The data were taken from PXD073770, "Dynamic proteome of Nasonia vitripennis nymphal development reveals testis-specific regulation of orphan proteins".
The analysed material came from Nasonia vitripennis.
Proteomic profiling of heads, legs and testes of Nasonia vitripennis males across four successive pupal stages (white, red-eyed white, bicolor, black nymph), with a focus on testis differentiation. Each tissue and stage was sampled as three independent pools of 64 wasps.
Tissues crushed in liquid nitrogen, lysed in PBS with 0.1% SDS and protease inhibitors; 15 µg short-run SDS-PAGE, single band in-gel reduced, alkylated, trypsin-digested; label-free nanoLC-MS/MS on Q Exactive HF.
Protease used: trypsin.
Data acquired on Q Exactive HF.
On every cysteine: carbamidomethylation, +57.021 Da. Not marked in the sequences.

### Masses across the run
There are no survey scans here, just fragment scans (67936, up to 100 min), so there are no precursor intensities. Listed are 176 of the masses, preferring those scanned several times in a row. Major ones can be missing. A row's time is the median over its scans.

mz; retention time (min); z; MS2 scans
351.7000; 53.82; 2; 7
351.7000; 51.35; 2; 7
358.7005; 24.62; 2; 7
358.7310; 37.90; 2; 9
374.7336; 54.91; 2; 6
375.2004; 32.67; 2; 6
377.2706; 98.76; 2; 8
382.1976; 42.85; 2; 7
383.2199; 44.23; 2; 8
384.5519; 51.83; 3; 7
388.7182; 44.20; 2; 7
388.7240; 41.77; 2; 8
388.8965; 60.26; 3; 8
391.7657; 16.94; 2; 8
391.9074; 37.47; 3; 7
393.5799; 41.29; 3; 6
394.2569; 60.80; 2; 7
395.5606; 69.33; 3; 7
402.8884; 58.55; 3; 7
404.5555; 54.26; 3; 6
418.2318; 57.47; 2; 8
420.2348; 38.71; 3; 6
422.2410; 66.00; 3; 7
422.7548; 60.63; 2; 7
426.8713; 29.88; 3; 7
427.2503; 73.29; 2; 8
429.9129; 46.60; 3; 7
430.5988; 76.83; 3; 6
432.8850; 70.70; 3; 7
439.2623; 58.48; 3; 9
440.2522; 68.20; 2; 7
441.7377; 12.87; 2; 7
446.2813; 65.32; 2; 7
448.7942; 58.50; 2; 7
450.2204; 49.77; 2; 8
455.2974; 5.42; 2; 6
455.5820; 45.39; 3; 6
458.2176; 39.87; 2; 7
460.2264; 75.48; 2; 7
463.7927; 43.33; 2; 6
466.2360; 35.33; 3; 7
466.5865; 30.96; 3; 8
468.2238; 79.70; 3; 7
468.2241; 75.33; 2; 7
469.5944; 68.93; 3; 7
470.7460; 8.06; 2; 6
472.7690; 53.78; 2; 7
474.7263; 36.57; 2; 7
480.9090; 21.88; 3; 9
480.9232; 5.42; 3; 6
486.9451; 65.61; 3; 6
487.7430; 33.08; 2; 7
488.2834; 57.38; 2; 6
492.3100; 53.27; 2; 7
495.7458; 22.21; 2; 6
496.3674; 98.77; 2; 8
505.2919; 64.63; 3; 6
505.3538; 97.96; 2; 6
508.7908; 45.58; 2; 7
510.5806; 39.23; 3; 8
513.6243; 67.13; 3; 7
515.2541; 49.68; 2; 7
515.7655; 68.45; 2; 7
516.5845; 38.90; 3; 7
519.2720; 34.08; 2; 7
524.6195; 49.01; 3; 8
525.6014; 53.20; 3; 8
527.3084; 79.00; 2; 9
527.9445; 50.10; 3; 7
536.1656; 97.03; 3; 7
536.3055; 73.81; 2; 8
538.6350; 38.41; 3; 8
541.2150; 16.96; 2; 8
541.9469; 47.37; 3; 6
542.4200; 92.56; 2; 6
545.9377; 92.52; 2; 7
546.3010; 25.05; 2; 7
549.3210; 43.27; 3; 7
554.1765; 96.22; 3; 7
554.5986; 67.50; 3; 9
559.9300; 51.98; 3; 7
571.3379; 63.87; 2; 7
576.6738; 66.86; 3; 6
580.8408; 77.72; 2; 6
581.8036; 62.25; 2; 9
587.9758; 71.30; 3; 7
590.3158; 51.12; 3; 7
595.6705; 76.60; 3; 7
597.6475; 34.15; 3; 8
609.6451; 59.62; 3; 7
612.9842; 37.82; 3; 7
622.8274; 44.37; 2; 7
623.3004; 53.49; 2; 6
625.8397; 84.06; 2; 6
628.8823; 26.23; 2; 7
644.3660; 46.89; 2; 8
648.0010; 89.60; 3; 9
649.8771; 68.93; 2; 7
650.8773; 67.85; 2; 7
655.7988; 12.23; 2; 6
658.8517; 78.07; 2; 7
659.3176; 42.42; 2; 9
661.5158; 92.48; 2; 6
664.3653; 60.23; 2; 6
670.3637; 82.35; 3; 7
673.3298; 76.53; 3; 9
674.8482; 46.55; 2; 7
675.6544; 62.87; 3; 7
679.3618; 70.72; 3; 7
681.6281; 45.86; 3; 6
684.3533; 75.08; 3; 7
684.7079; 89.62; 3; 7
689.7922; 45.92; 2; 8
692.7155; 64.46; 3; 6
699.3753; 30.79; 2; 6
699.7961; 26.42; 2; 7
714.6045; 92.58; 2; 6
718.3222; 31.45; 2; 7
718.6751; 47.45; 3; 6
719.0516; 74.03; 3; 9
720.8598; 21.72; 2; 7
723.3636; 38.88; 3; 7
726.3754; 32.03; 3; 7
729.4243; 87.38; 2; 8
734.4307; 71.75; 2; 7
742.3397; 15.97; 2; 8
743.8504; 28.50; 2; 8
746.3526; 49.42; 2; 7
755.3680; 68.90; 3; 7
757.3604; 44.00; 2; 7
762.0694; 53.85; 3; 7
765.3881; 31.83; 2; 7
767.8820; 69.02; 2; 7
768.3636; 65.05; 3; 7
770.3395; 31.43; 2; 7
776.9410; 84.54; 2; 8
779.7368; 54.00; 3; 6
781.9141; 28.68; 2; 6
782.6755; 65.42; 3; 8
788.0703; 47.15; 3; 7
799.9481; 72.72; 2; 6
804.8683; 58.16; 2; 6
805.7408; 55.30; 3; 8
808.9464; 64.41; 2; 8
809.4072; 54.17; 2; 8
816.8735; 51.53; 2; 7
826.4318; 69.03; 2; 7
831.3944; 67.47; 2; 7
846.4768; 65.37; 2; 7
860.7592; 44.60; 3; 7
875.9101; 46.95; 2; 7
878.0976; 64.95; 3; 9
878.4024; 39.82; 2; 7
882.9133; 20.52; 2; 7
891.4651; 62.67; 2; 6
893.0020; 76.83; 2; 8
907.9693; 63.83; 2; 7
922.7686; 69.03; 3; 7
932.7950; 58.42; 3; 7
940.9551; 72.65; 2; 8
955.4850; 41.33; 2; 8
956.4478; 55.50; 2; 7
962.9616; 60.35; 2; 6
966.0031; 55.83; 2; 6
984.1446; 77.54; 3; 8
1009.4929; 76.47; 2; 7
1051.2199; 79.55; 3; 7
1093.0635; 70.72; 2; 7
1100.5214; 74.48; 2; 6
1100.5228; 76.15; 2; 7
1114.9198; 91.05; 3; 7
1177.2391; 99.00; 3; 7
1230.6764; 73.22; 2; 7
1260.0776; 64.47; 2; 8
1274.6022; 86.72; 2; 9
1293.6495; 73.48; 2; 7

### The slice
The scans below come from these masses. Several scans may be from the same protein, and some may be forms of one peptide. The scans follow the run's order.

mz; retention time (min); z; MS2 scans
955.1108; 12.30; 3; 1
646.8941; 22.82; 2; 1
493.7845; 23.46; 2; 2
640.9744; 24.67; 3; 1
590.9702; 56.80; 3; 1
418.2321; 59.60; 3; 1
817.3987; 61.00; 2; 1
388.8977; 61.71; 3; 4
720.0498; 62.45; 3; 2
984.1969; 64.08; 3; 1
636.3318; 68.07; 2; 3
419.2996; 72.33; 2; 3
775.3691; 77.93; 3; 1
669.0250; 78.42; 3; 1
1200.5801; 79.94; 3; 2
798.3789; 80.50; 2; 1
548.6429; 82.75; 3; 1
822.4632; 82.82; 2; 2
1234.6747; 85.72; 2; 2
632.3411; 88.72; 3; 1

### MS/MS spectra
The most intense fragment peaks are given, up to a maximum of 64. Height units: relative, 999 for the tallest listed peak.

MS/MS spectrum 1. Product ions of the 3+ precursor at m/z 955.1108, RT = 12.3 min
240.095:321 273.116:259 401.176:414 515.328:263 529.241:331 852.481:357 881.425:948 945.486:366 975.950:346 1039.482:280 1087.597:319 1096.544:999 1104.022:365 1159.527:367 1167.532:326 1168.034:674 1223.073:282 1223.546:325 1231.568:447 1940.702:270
Best match: unknown

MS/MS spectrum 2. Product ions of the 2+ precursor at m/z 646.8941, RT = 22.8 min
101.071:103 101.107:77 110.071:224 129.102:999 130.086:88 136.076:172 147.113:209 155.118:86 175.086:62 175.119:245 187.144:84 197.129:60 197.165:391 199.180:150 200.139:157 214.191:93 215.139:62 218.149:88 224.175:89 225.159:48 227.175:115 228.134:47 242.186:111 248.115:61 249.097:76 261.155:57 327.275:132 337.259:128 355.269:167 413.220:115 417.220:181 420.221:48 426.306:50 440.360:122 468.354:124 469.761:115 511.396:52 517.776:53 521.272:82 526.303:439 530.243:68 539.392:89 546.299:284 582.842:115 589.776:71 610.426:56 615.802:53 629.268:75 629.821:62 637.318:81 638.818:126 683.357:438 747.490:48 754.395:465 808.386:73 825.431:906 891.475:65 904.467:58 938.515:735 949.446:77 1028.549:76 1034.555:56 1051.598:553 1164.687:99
Best match: KIIIAAHGNSLR
Match confidence: 99%
Competing matches: -
Protein: Phosphoglycerate mutase (A0A7M7G4Q8)
Fragment annotation:
y8 825.431
y9 938.515
y10 1051.598
y7 754.395
y10(2+) 526.303
y6 683.357
y5 546.299
y1 175.119
immonium H 110.071
b3 355.269
int. II-CO 199.180
a3 327.275
b3-H2O 337.259
b4 468.354
a4 440.360
y9(2+) 469.761
y8(2+) 413.220
int. II 227.175
y11(2+) 582.842
b2 242.186
y11 1164.687
a2 214.191
b5 539.392
b2-H2O 224.175
a1 101.107
b6 610.426
a5 511.396
b2-NH3 225.159
b7 747.490

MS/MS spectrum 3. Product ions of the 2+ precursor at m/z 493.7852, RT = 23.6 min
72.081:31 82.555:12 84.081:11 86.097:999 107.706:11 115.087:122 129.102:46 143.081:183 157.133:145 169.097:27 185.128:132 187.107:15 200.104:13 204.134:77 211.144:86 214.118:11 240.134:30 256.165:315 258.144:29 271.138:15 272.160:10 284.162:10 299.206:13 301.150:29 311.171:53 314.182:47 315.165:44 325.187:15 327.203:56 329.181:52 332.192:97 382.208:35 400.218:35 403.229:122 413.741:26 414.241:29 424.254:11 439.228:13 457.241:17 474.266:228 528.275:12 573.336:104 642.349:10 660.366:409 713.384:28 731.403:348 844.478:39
Best match: AAIASVAAQGK
Match confidence: 99%
Competing matches: -
Protein: Phosphoglycerate mutase (A0A7M7G4Q8)
Fragment annotation:
immonium L/I 86.097
y7 660.366
y8 731.403
b3 256.165
y5 474.266
b2 143.081
int. AI-CO 157.133
int. AI 185.128
a2 115.087
y4 403.229
y6 573.336
y3 332.192
y2 204.134
b4 327.203
int. ASVA 329.181
y3-H2O 314.182
y1-H2O 129.102
y3-NH3 315.165
immonium V 72.081
int. ASV-H2O 240.134
int. ASV 258.144
y9-H2O(2+) 413.741
y5-NH3 457.241
int. AAQ 271.138
y2-NH3 187.107
a4 299.206
int. AQ 200.104
immonium K-NH3 84.081
int. IAS 272.160

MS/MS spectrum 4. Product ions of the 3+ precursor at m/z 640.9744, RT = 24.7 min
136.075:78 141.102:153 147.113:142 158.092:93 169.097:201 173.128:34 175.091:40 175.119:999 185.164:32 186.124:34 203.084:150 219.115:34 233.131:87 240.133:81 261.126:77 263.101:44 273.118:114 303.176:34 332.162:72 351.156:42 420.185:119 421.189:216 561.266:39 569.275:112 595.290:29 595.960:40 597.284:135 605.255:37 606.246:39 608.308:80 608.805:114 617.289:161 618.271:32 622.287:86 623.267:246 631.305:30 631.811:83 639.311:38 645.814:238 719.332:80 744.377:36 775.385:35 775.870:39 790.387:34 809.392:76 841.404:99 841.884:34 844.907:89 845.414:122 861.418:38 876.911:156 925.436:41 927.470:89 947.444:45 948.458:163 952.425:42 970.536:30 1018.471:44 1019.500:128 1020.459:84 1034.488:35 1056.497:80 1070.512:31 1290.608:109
Best match: APAMLM(ox)PHESTVAHEQR
Match confidence: 99%
Competing matches: -
Protein: Cytosolic purine 5'-nucleotidase (100121482, A0A7M7M201)
Fragment annotation:
y1 175.119
y11(2+) 645.814
b2 169.097
y15(2+) 876.911
a2 141.102
int. AM 203.084
y10(2+) 597.284
y15-CH4SO(2+) 13C 845.414
y4 569.275
y11 1290.608
y14(2+) 841.404
y1-NH3 158.092
y8 927.470
y15-CH4SO(2+) 844.907
int. LM(ox)-CO 233.131
b3 240.133
y9 1056.497
y12(2+) 719.332
int. LM(ox) 261.126
y14-CH4SO(2+) 809.392
y16(2+) 925.436
int. AM-CO 175.091
y14(3+) 561.266
y13(2+) 775.870
y2 303.176
b6 631.305

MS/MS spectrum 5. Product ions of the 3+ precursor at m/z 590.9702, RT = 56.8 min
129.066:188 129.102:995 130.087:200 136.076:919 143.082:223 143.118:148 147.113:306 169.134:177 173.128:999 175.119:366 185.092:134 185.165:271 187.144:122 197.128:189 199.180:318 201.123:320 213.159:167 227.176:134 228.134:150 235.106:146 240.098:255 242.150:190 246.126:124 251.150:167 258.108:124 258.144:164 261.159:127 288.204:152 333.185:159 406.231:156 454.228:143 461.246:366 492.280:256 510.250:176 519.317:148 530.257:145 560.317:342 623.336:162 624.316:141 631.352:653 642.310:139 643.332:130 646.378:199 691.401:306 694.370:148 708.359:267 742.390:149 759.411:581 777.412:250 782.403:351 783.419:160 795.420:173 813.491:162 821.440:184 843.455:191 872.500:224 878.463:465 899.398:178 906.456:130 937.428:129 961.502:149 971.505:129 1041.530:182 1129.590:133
Best match: AASTDPVEQLQAVQSAR
Match confidence: 99%
Competing matches: -
Protein: Importin subunit alpha (A0A7M7Q0I1)
Fragment annotation:
y6 631.352
y7 759.411
y4 461.246
y1 175.119
y5 560.317
y8 872.500
b2 143.082
y3 333.185
y7-NH3 742.390
int. PVEQ 454.228
b7 642.310
y10 1129.590
Further peaks fit a co-eluting peptide: CIVHIATPSVTAISATK, 3+, precursor 590.33. Ions: y1 147.113, y4 406.231, b4 510.250, y5 519.317, b5 623.336, y7 691.401, b6 694.370, b7 795.420

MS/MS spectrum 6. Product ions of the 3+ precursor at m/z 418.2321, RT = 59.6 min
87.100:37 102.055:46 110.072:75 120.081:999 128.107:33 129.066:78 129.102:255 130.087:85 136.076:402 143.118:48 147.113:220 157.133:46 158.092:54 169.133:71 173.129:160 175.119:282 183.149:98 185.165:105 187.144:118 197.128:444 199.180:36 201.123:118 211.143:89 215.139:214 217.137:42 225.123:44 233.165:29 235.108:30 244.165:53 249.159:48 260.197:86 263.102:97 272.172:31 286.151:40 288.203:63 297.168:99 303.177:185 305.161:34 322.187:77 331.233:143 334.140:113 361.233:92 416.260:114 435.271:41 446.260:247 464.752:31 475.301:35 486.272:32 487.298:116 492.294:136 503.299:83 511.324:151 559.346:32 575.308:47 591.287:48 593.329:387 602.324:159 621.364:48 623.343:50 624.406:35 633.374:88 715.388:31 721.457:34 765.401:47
Best match: no reliable match

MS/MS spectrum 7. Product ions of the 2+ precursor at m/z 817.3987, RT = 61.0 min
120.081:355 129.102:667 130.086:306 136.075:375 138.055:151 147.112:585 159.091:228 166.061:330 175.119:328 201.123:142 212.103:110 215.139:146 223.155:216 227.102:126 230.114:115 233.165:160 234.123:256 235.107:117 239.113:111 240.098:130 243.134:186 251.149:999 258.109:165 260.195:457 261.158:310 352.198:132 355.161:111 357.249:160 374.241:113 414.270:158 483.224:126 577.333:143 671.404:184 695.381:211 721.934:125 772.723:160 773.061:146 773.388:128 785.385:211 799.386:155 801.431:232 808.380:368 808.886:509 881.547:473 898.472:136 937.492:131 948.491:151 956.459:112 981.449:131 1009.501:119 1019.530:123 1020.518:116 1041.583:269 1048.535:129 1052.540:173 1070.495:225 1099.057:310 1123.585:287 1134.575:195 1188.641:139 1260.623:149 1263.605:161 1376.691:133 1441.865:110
Best match: QELEDAFSHYGPLK
Match confidence: 99%
Competing matches: -
Protein: Uncharacterized protein (A0A7M7QGZ4)
Fragment annotation:
y1-H2O 129.102
y1 147.112
p-NH3(2+) 808.886
y2 260.195
immonium Y 136.075
p-H2O(2+) 808.380
immonium F 120.081
y1-NH3 130.086
y7 801.431
y10 1134.575
b2 258.109
y11 1263.605
y3 357.249
y4 414.270
y8 948.491
y5 577.333
y12 1376.691
b2-H2O 240.098
y9 1019.530
a2 230.114

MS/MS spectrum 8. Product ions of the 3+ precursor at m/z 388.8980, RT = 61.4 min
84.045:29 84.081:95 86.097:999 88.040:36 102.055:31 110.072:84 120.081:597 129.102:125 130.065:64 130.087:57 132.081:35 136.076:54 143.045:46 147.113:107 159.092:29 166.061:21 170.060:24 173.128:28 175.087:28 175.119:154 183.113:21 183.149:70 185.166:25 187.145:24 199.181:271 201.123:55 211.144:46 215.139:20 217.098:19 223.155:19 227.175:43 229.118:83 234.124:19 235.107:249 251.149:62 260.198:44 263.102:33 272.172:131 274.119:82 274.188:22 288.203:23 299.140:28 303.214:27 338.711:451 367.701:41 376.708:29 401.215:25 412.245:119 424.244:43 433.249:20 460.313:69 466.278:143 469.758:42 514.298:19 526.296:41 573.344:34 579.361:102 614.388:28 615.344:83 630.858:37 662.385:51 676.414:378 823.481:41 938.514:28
Best match: unidentified

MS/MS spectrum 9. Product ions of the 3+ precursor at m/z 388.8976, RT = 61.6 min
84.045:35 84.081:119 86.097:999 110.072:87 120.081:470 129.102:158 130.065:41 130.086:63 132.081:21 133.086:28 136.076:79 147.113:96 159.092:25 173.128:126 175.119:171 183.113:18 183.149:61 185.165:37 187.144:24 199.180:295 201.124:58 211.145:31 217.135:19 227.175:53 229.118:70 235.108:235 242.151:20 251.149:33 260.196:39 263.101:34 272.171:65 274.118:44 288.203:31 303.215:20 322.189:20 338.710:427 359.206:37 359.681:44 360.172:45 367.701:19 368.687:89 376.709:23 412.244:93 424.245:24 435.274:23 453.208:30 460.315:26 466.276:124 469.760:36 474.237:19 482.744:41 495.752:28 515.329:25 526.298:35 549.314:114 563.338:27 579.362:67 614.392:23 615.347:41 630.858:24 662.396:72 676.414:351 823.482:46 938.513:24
Best match: no confident match

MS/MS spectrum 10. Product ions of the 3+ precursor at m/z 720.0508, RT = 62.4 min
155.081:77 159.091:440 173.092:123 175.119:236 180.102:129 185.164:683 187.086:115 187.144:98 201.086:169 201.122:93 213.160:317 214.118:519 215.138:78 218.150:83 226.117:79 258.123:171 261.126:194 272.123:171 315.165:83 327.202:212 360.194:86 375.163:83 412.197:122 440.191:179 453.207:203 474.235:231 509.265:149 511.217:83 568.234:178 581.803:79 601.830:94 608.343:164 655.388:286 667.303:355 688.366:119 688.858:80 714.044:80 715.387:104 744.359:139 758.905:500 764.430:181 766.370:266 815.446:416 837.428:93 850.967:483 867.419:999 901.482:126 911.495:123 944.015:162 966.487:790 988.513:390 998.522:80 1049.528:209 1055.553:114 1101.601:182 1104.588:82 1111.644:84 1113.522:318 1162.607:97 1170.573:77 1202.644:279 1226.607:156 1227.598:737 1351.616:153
Best match: EAAWAISNLTISGNKEQVAR
Match confidence: 90%
Competing matches: -
Protein: Importin subunit alpha (A0A7M7Q0I1)
Fragment annotation:
y14(2+) 758.905
y16(2+) 850.967
immonium W 159.091
y15(2+) 815.446
y9 988.513
y11 1202.644
y1 175.119
y10 1101.601
b4-H2O 440.191
b3 272.123
b2 201.086
y8 901.482
a2 173.092
y13(2+) 715.387
y11(2+) 601.830
int. ISN 315.165
p-H2O(3+) 714.044
Further peaks fit a co-eluting peptide: VNLM(ox)VTVVDYDR, 2+, precursor 720.36. Ions: b2 214.118, b3 327.202, y3 453.207, b4 474.235, y4 568.234, y5 667.303, y6 766.370, y7 867.419, y8 966.487, y9 1113.522, y10 1226.607

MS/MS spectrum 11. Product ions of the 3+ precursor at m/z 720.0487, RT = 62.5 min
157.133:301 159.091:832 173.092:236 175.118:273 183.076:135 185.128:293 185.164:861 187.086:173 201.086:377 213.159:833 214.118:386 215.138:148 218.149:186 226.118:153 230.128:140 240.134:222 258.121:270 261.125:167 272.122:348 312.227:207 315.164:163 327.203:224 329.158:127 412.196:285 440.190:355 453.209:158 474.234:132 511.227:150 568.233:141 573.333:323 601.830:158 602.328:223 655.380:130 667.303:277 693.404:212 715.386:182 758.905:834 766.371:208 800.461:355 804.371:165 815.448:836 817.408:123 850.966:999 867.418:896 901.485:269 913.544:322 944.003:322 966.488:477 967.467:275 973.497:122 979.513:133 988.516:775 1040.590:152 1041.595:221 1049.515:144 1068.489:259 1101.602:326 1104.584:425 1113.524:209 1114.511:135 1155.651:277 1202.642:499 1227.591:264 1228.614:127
Same precursor as scan 10 and at about the same time. Shared peaks include scan 10's y9, y10, y11, y11(2+), y13(2+), y14(2+), y15(2+) and y16(2+).
Best match: EAAWAISNLTISGNKEQVAR
Match confidence: 99%
Competing matches: -
Protein: Importin subunit alpha (A0A7M7Q0I1)
Fragment annotation:
y16(2+) 850.966
y15(2+) 815.448
y14(2+) 758.905
immonium W 159.091
y9 988.516
y11 1202.642
b2 201.086
b4-H2O 440.190
b3 272.122
y10 1101.602
y17(2+) 944.003
int. AI-CO 157.133
int. AI 185.128
y1 175.118
int. AW 258.121
y8 901.485
a2 173.092
y5 602.328
y13(2+) 715.386
int. ISN 315.164
y11(2+) 601.830
b5-H2O 511.227
int. LT 215.138
int. AW-CO 230.128
b2-H2O 183.076
y18(2+) 979.513
int. AAW 329.158
Further peaks fit a co-eluting peptide: VNLM(ox)VTVVDYDR, 2+, precursor 720.36. Ions: b2 214.118, b3 327.203, y3 453.209, b4 474.234, y4 568.233, y5 667.303, y6 766.371, y7 867.418, y8 966.488, y9 1113.524

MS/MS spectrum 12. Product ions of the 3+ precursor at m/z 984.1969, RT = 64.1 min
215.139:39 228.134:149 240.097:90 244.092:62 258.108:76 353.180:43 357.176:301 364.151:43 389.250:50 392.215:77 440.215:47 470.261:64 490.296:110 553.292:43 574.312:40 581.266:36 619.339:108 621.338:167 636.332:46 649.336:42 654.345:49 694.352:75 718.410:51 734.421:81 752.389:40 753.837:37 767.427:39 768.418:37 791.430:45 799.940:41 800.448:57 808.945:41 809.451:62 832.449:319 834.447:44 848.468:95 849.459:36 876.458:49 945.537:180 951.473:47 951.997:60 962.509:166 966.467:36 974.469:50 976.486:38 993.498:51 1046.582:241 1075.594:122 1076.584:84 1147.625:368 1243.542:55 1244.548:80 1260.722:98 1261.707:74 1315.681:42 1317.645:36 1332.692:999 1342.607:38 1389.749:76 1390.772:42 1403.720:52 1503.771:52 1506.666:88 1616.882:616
Best match: ENILVEADNTASTLRQVNLVIRHGER via the M+3 peak
Match confidence: 45%
Competing matches: ENILVEADNTASTLRQVN(deam)LVIRHGER via the M+2 peak (5%)
Deamidation and a 13C precursor both add about 1 Da.
Protein: acid phosphatase (A0A7M7LJ41), if the peptide is right
Fragment annotation (best match):
b21(2+) 1147.625
b3 357.176
y9-H2O 1075.594
y8(2+) 490.296
y9-NH3 1076.584
b4 470.261
b2 244.092
y5 654.345
y5-H2O 636.332
b7-NH3 752.389
y6 767.427
b18-NH3(2+) 976.486
y7-NH3 849.459

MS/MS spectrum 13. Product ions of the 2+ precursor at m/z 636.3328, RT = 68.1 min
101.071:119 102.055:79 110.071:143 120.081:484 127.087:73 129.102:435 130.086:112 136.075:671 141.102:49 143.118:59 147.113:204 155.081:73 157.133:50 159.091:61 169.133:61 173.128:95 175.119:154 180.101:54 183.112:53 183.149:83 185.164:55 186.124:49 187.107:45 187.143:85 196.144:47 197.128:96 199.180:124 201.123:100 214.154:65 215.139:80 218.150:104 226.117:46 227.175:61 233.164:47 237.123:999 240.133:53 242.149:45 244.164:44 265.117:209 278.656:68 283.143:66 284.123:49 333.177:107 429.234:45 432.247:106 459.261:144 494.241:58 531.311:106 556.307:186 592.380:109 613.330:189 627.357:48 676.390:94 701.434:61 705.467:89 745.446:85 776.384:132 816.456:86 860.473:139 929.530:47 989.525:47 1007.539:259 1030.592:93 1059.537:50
Best match: TYFDTIVVDAK
Match confidence: 99%
Competing matches: -
Protein: Cytosolic purine 5'-nucleotidase (100121482, A0A7M7M201)
Fragment annotation:
a2 237.123
immonium Y 136.075
immonium F 120.081
y1-H2O 129.102
y9 1007.539
b2 265.117
y1 147.113
y8 860.473
y1-NH3 130.086
y3 333.177
y5 531.311
y4 432.247
y2 218.150
y2-NH3 201.123
int. TI-H2O 197.128
y7 745.446
int. TI-CO 187.143
int. TI 215.139
y9-H2O 989.525
int. DTIV 429.234

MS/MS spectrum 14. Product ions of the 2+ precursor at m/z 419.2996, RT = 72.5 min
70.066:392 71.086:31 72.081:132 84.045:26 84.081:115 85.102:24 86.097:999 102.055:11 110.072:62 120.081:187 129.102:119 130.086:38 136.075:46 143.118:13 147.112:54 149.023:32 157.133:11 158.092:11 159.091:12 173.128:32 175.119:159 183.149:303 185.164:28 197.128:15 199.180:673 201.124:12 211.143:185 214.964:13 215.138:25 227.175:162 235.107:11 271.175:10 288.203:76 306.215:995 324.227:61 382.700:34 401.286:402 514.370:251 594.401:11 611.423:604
Best match: LLPLIIR
Match confidence: 65%
Competing matches: IIPILLR (15%)
I/L variants: identical fragment masses.
Protein: Importin subunit alpha (A0A7M7Q0I1), if the peptide is right
Fragment annotation (best match):
immonium L/I 86.097
y5(2+) 306.215
a2 199.180
y5 611.423
y3 401.286
immonium P 70.066
int. LP-CO 183.149
y4 514.370
int. LP 211.143
b2 227.175
y1 175.119
y2 288.203
b3 324.227
y1-NH3 158.092
y5-NH3 594.401
y2-NH3 271.175

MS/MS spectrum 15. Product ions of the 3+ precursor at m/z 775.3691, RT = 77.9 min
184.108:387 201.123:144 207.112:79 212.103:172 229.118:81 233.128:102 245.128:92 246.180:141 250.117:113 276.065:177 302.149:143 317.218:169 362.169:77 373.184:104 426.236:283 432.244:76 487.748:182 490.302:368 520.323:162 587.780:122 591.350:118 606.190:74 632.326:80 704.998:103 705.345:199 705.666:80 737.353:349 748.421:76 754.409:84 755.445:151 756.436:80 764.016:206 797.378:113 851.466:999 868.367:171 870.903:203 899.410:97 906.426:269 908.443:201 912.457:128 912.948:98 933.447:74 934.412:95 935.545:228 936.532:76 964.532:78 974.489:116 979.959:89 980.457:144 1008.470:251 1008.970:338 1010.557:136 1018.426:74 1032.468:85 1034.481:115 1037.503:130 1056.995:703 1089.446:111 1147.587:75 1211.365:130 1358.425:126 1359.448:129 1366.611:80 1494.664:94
Best match: NPPGFAFVEFEDARDAEDAVK
Match confidence: 99%
Competing matches: -
Protein: Uncharacterized protein (A0A7M7QGZ4)
Fragment annotation:
y19(2+) 1056.995
a2 184.108
y20(3+) 737.353
y18(2+) 13C 1008.970
y16(2+) 906.426
y18(2+) 1008.470
y15(2+) 870.903
y9(2+) 487.748
b2 212.103
y3 317.218
y17(2+) 13C 980.457
int. PGF 302.149
y2 246.180
y9 974.489
y14(2+) 797.378
int. PGFA 373.184
y19(3+) 704.998
y13 1494.664
y17(2+) 979.959
y6 632.326
y4 432.244
Further peaks fit a co-eluting peptide: DCM(ox)DKEDEDGFIPYTPFVK, 3+, precursor 774.67. Ions: b2 276.065, y4 490.302, y5 591.350, y6 754.409, y7 851.466

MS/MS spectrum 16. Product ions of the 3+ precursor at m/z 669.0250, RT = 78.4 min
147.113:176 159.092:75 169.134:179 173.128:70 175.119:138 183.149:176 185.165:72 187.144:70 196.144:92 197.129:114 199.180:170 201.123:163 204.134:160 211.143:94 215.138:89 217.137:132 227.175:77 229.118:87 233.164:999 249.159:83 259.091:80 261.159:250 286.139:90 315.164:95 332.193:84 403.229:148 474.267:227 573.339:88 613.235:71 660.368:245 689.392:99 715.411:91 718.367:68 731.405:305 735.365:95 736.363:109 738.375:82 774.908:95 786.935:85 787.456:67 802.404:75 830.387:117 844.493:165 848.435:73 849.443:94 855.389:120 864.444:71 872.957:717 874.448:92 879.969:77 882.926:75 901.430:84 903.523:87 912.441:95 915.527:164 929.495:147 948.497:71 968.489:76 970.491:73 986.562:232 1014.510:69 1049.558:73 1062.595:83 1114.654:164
Relative to scan 3, the neutral mass is about 1018.50 Da heavier. Shared peaks include scan 3's y2, y3, y4, y5, y6, y7 and y8.
Best match: FLGDEETVKAAIASVAAQGK
Match confidence: 99%
Competing matches: -
Protein: Phosphoglycerate mutase (A0A7M7G4Q8)
Fragment annotation:
a2 233.164
y18(2+) 872.957
y8 731.405
b2 261.159
y7 660.368
y11 986.562
y5 474.267
y1 147.113
y9 844.493
y12 1114.654
y10 915.527
int. TV 201.123
y2 204.134
y4 403.229
y19(2+) 929.495
y3-NH3 315.164
int. LGD 286.139
y6 573.339
y16(2+) 786.935
y3 332.193
int. EE 259.091
y18-NH3(2+) 864.444
int. TV-CO 173.128

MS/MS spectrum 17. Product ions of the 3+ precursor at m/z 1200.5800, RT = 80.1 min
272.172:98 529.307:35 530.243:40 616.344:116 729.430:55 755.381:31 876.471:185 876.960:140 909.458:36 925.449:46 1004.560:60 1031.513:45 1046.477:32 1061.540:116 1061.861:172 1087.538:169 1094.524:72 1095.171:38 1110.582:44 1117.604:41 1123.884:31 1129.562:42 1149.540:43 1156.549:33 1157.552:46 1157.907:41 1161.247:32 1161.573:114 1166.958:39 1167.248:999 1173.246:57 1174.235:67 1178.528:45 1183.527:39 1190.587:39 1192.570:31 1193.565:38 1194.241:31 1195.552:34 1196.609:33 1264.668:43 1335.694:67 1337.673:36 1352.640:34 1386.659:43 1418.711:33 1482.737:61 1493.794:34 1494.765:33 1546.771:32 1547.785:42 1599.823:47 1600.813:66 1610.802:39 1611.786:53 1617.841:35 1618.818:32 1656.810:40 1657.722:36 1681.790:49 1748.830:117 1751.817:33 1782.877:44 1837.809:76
Best match: unidentified

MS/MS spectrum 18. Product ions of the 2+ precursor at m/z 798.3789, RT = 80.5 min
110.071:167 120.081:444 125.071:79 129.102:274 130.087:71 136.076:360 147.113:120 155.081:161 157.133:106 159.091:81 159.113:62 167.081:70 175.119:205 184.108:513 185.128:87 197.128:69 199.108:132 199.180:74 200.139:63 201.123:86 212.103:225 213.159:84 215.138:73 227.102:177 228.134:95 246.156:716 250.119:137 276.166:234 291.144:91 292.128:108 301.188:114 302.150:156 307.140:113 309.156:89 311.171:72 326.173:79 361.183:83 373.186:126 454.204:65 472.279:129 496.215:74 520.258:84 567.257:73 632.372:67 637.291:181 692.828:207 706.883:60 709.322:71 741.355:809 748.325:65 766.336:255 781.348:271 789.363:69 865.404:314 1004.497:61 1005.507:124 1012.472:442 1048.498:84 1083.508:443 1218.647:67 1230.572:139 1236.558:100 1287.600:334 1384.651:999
Relative to scan 15, this peptide measures about 728.34 Da lighter. Recurring here: scan 15's b2. Shifted by that mass, divided by the ion's charge: that scan's y13 to 766.336 (y6 here), y19(2+) to 692.828 (y12(2+) here).
Best match: NPPGFAFVEFEDAR
Match confidence: 99%
Competing matches: -
Protein: Uncharacterized protein (A0A7M7QGZ4)
Fragment annotation:
y12 1384.651
y13(2+) 741.355
y2 246.156
a2 184.108
immonium F 120.081
y9 1083.508
y8 1012.472
y11 1287.600
y7 865.404
y6 766.336
b2 212.103
y12(2+) 692.828
y1 175.119
y5 637.291
int. PG 155.081
int. PGF 302.150
y10 1230.572
int. PGFA 373.186
b3-NH3 292.128
b3-H2O 291.144
b3 309.156
int. PGFAF 520.258
y3 361.183
b5-NH3 496.215
b6-NH3 567.257
y6-H2O 748.325

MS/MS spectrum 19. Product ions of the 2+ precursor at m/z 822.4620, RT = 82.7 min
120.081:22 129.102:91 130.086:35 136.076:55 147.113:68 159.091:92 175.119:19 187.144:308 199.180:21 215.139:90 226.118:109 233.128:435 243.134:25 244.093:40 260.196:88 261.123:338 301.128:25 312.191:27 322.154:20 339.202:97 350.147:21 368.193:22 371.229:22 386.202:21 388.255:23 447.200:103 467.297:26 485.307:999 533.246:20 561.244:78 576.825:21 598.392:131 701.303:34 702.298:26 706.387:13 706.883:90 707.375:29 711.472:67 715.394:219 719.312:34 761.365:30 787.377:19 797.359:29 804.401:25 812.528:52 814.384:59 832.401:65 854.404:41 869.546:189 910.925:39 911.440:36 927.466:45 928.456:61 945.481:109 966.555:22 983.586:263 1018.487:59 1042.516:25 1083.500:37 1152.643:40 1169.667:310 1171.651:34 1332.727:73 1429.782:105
Best match: TLPYWNGTIIPQLK
Match confidence: 99%
Competing matches: -
Protein: Phosphoglycerate mutase (A0A7M7G4Q8)
Fragment annotation:
y4 485.307
int. PY-CO 233.128
int. PY 261.123
y10 1169.667
a2 187.144
y9 983.586
y12(2+) 715.394
y8 869.546
y5 598.392
int. PQ 226.118
y12 1429.782
int. PYW 447.200
int. IPQ 339.202
immonium W 159.091
y1-H2O 129.102
y12-NH3(2+) 706.883
b2 215.139
y2 260.196
int. PYWN 561.244
y11 1332.727
y1 147.113
y6 711.472
b7 832.401
b7-H2O 814.384
immonium Y 136.076
y7 812.528
y10-NH3 1152.643
y1-NH3 130.086
int. PYWNGT 719.312
b3 312.191
y4-H2O 467.297
a7 804.401
int. WN 301.128
y3 388.255
y3-NH3 371.229
y9-NH3 966.555
int. NGTI 386.202
int. YW 350.147
y10-NH3(2+) 576.825
int. YW-CO 322.154
y12-H2O(2+) 706.387

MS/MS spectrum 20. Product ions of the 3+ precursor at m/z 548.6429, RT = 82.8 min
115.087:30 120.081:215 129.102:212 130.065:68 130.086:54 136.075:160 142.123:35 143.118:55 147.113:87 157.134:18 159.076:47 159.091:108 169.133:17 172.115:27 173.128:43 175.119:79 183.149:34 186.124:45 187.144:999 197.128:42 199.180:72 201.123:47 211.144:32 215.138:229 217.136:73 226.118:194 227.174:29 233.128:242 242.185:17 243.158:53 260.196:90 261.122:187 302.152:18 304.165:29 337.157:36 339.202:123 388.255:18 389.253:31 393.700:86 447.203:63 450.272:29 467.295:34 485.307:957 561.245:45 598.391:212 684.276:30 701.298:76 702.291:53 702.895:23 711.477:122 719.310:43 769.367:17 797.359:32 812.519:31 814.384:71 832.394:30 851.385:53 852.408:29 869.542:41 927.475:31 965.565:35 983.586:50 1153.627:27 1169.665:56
Same neutral mass as scan 19, at another charge and at about the same time. Shared peaks include that scan's y3, y4, y5, y6, y7, y8, y9 and y10.
Best match: TLPYWNGTIIPQLK
Match confidence: 99%
Competing matches: -
Protein: Phosphoglycerate mutase (A0A7M7G4Q8)
Fragment annotation:
a2 187.144
y4 485.307
int. PY-CO 233.128
b2 215.138
y1-H2O 129.102
y5 598.391
int. PQ 226.118
int. PY 261.122
immonium Y 136.075
int. IPQ 339.202
y6 711.477
immonium W 159.091
y2 260.196
y1 147.113
int. II-CO 199.180
b7-H2O 814.384
int. PYW 447.203
y10 1169.665
y1-NH3 130.086
y4(2+) 243.158
y9 983.586
int. GT 159.076
int. PYWN 561.245
int. PYWNGT 719.310
b2-H2O 197.128
y8 869.542
int. LP-CO 183.149
y4-H2O 467.295
int. LP 211.144
y7 812.519
b7 832.394
int. II 227.174
y3 388.255
y2-H2O 242.185

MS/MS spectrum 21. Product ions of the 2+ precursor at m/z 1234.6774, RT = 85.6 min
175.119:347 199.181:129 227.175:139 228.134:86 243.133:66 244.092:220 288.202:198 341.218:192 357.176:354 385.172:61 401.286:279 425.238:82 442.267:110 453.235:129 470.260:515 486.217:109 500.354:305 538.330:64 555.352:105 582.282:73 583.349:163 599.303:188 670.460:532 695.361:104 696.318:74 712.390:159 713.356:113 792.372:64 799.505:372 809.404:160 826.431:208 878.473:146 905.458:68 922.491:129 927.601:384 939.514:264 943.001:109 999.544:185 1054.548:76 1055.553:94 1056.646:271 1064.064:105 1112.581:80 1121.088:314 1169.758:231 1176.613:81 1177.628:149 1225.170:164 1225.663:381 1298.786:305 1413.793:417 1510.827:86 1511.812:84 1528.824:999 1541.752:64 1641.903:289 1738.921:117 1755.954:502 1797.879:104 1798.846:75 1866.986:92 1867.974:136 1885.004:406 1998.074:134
Best match: ILNELENIDDELEKEGIVIIR via the M+1 peak
Match confidence: 90%
Competing matches: -
Protein: Thioredoxin domain-containing protein (100118209, A0A7M7H2L4)
Fragment annotation:
y13 1528.824
y6 670.460
b4 470.260
y15 1755.954
y12 1413.793
y16 1885.004
y8 927.601
p-NH3(2+) 1225.663
y7 799.505
int. LNE 357.176
y1 175.119
y19(2+) 1121.088
y4 500.354
y11 1298.786
y14 1641.903
y3 401.286
y9 1056.646
b8 939.514
int. NE 244.092
b7 826.431
y2 288.202
b3 341.218
y17(2+) 999.544
p-H2O(2+) 1225.170
b5 583.349
b7-NH3 809.404
b6 712.390
y20(2+) 1177.628
y15(2+) 878.473
b2 227.175
y16-NH3 1867.974
y17 1998.074
b8-NH3 922.491
a2 199.181
b4-NH3 453.235
y15-NH3 1738.921
a4 442.267
int. NELE 486.217
y16(2+) 943.001
y18(2+) 1064.064
a5 555.352
b6-NH3 695.361
b15 1797.879
y18-NH3(2+) 1055.553
y16-H2O 1866.986
int. LN 228.134
y13-H2O 1510.827
y13-NH3 1511.812
y19-NH3(2+) 1112.581
b9 1054.548
int. EL 243.133

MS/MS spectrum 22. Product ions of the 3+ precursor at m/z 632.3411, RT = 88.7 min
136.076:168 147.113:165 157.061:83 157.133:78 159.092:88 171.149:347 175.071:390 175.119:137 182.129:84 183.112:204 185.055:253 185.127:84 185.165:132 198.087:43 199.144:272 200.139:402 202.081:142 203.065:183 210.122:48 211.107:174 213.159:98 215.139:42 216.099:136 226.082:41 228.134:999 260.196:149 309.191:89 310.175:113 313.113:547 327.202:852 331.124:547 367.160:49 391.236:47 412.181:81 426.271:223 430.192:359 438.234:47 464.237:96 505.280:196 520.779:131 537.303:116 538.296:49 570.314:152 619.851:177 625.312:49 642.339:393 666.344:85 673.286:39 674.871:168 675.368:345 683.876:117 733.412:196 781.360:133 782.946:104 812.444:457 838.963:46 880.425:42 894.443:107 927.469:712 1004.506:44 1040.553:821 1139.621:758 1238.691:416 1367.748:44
Best match: DSQVVQVVLDGIHNMLK
Match confidence: 99%
Competing matches: -
Protein: Importin subunit alpha (A0A7M7Q0I1)
Fragment annotation:
int. QV 228.134
int. QVV 327.202
y9 1040.553
y10 1139.621
y8 927.469
b3 331.124
b3-H2O 313.113
y7 812.444
y11 1238.691
int. QV-CO 200.139
y5 642.339
a2 175.071
b4 430.192
int. VV-CO 171.149
y12-NH3(2+) 675.368
int. VV 199.144
b2-H2O 185.055
int. VVQV 426.271
y13(2+) 733.412
y4 505.280
b2 203.065
y11(2+) 619.851
y12-H2O(2+) 674.871
y1 147.113
y10(2+) 570.314
y2 260.196
int. SQ 216.099
int. VL-CO 185.165
y9(2+) 520.779
y12(2+) 683.876
y14(2+) 782.946
int. VL 213.159
y8(2+) 464.237
b4-H2O 412.181
y5-NH3 625.312
y3 391.236
int. SQ-H2O 198.087

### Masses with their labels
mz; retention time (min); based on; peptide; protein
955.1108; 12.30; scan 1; unknown; -
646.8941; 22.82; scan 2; KIIIAAHGNSLR; Phosphoglycerate mutase (A0A7M7G4Q8)
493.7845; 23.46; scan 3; AAIASVAAQGK; Phosphoglycerate mutase (A0A7M7G4Q8)
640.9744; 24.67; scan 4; APAMLM(ox)PHESTVAHEQR; Cytosolic purine 5'-nucleotidase (A0A7M7M201)
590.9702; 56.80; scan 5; AASTDPVEQLQAVQSAR; Importin subunit alpha (A0A7M7Q0I1)
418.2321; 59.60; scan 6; unknown; -
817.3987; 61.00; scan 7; QELEDAFSHYGPLK; Uncharacterized protein (A0A7M7QGZ4)
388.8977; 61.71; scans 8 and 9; unknown; -
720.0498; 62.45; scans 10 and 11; EAAWAISNLTISGNKEQVAR; Importin subunit alpha (A0A7M7Q0I1)
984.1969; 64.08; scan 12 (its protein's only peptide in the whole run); ENILVEADNTASTLRQVNLVIRHGER via the M+3 peak (only a guess); acid phosphatase (A0A7M7LJ41), if the peptide is right (rests on one peptide)
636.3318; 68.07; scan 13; TYFDTIVVDAK; Cytosolic purine 5'-nucleotidase (A0A7M7M201)
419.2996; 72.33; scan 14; LLPLIIR (uncertain); Importin subunit alpha (A0A7M7Q0I1), if the peptide is right
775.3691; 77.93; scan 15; NPPGFAFVEFEDARDAEDAVK; Uncharacterized protein (A0A7M7QGZ4)
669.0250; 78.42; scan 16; FLGDEETVKAAIASVAAQGK; Phosphoglycerate mutase (A0A7M7G4Q8)
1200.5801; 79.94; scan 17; unknown; -
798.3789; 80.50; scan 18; NPPGFAFVEFEDAR; Uncharacterized protein (A0A7M7QGZ4)
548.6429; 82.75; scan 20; TLPYWNGTIIPQLK; Phosphoglycerate mutase (A0A7M7G4Q8)
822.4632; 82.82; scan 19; TLPYWNGTIIPQLK; Phosphoglycerate mutase (A0A7M7G4Q8)
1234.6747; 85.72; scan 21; ILNELENIDDELEKEGIVIIR via the M+1 peak; Thioredoxin domain-containing protein (A0A7M7H2L4)
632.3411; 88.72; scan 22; DSQVVQVVLDGIHNMLK; Importin subunit alpha (A0A7M7Q0I1)

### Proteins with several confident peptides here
- Scans 2, 3, 16, 19 and 20: 4 peptides of Phosphoglycerate mutase (A0A7M7G4Q8). These scans cover residues 164-177, 181-192 and 233-252 of its 254 residues.
- Scans 4 and 13: 2 peptides of Cytosolic purine 5'-nucleotidase (100121482, A0A7M7M201). These scans cover residues 349-359 and 547-563 of its 658 residues.
- Scans 5, 10, 11 and 22: 3 peptides of Importin subunit alpha (A0A7M7Q0I1). These scans cover residues 83-99, 390-409 and 427-443 of its 521 residues. Scan 14 may belong here too.
- Scans 7, 15 and 18: 3 peptides of Uncharacterized protein (A0A7M7QGZ4). These scans cover residues 25-38 and 45-65 of its 201 residues.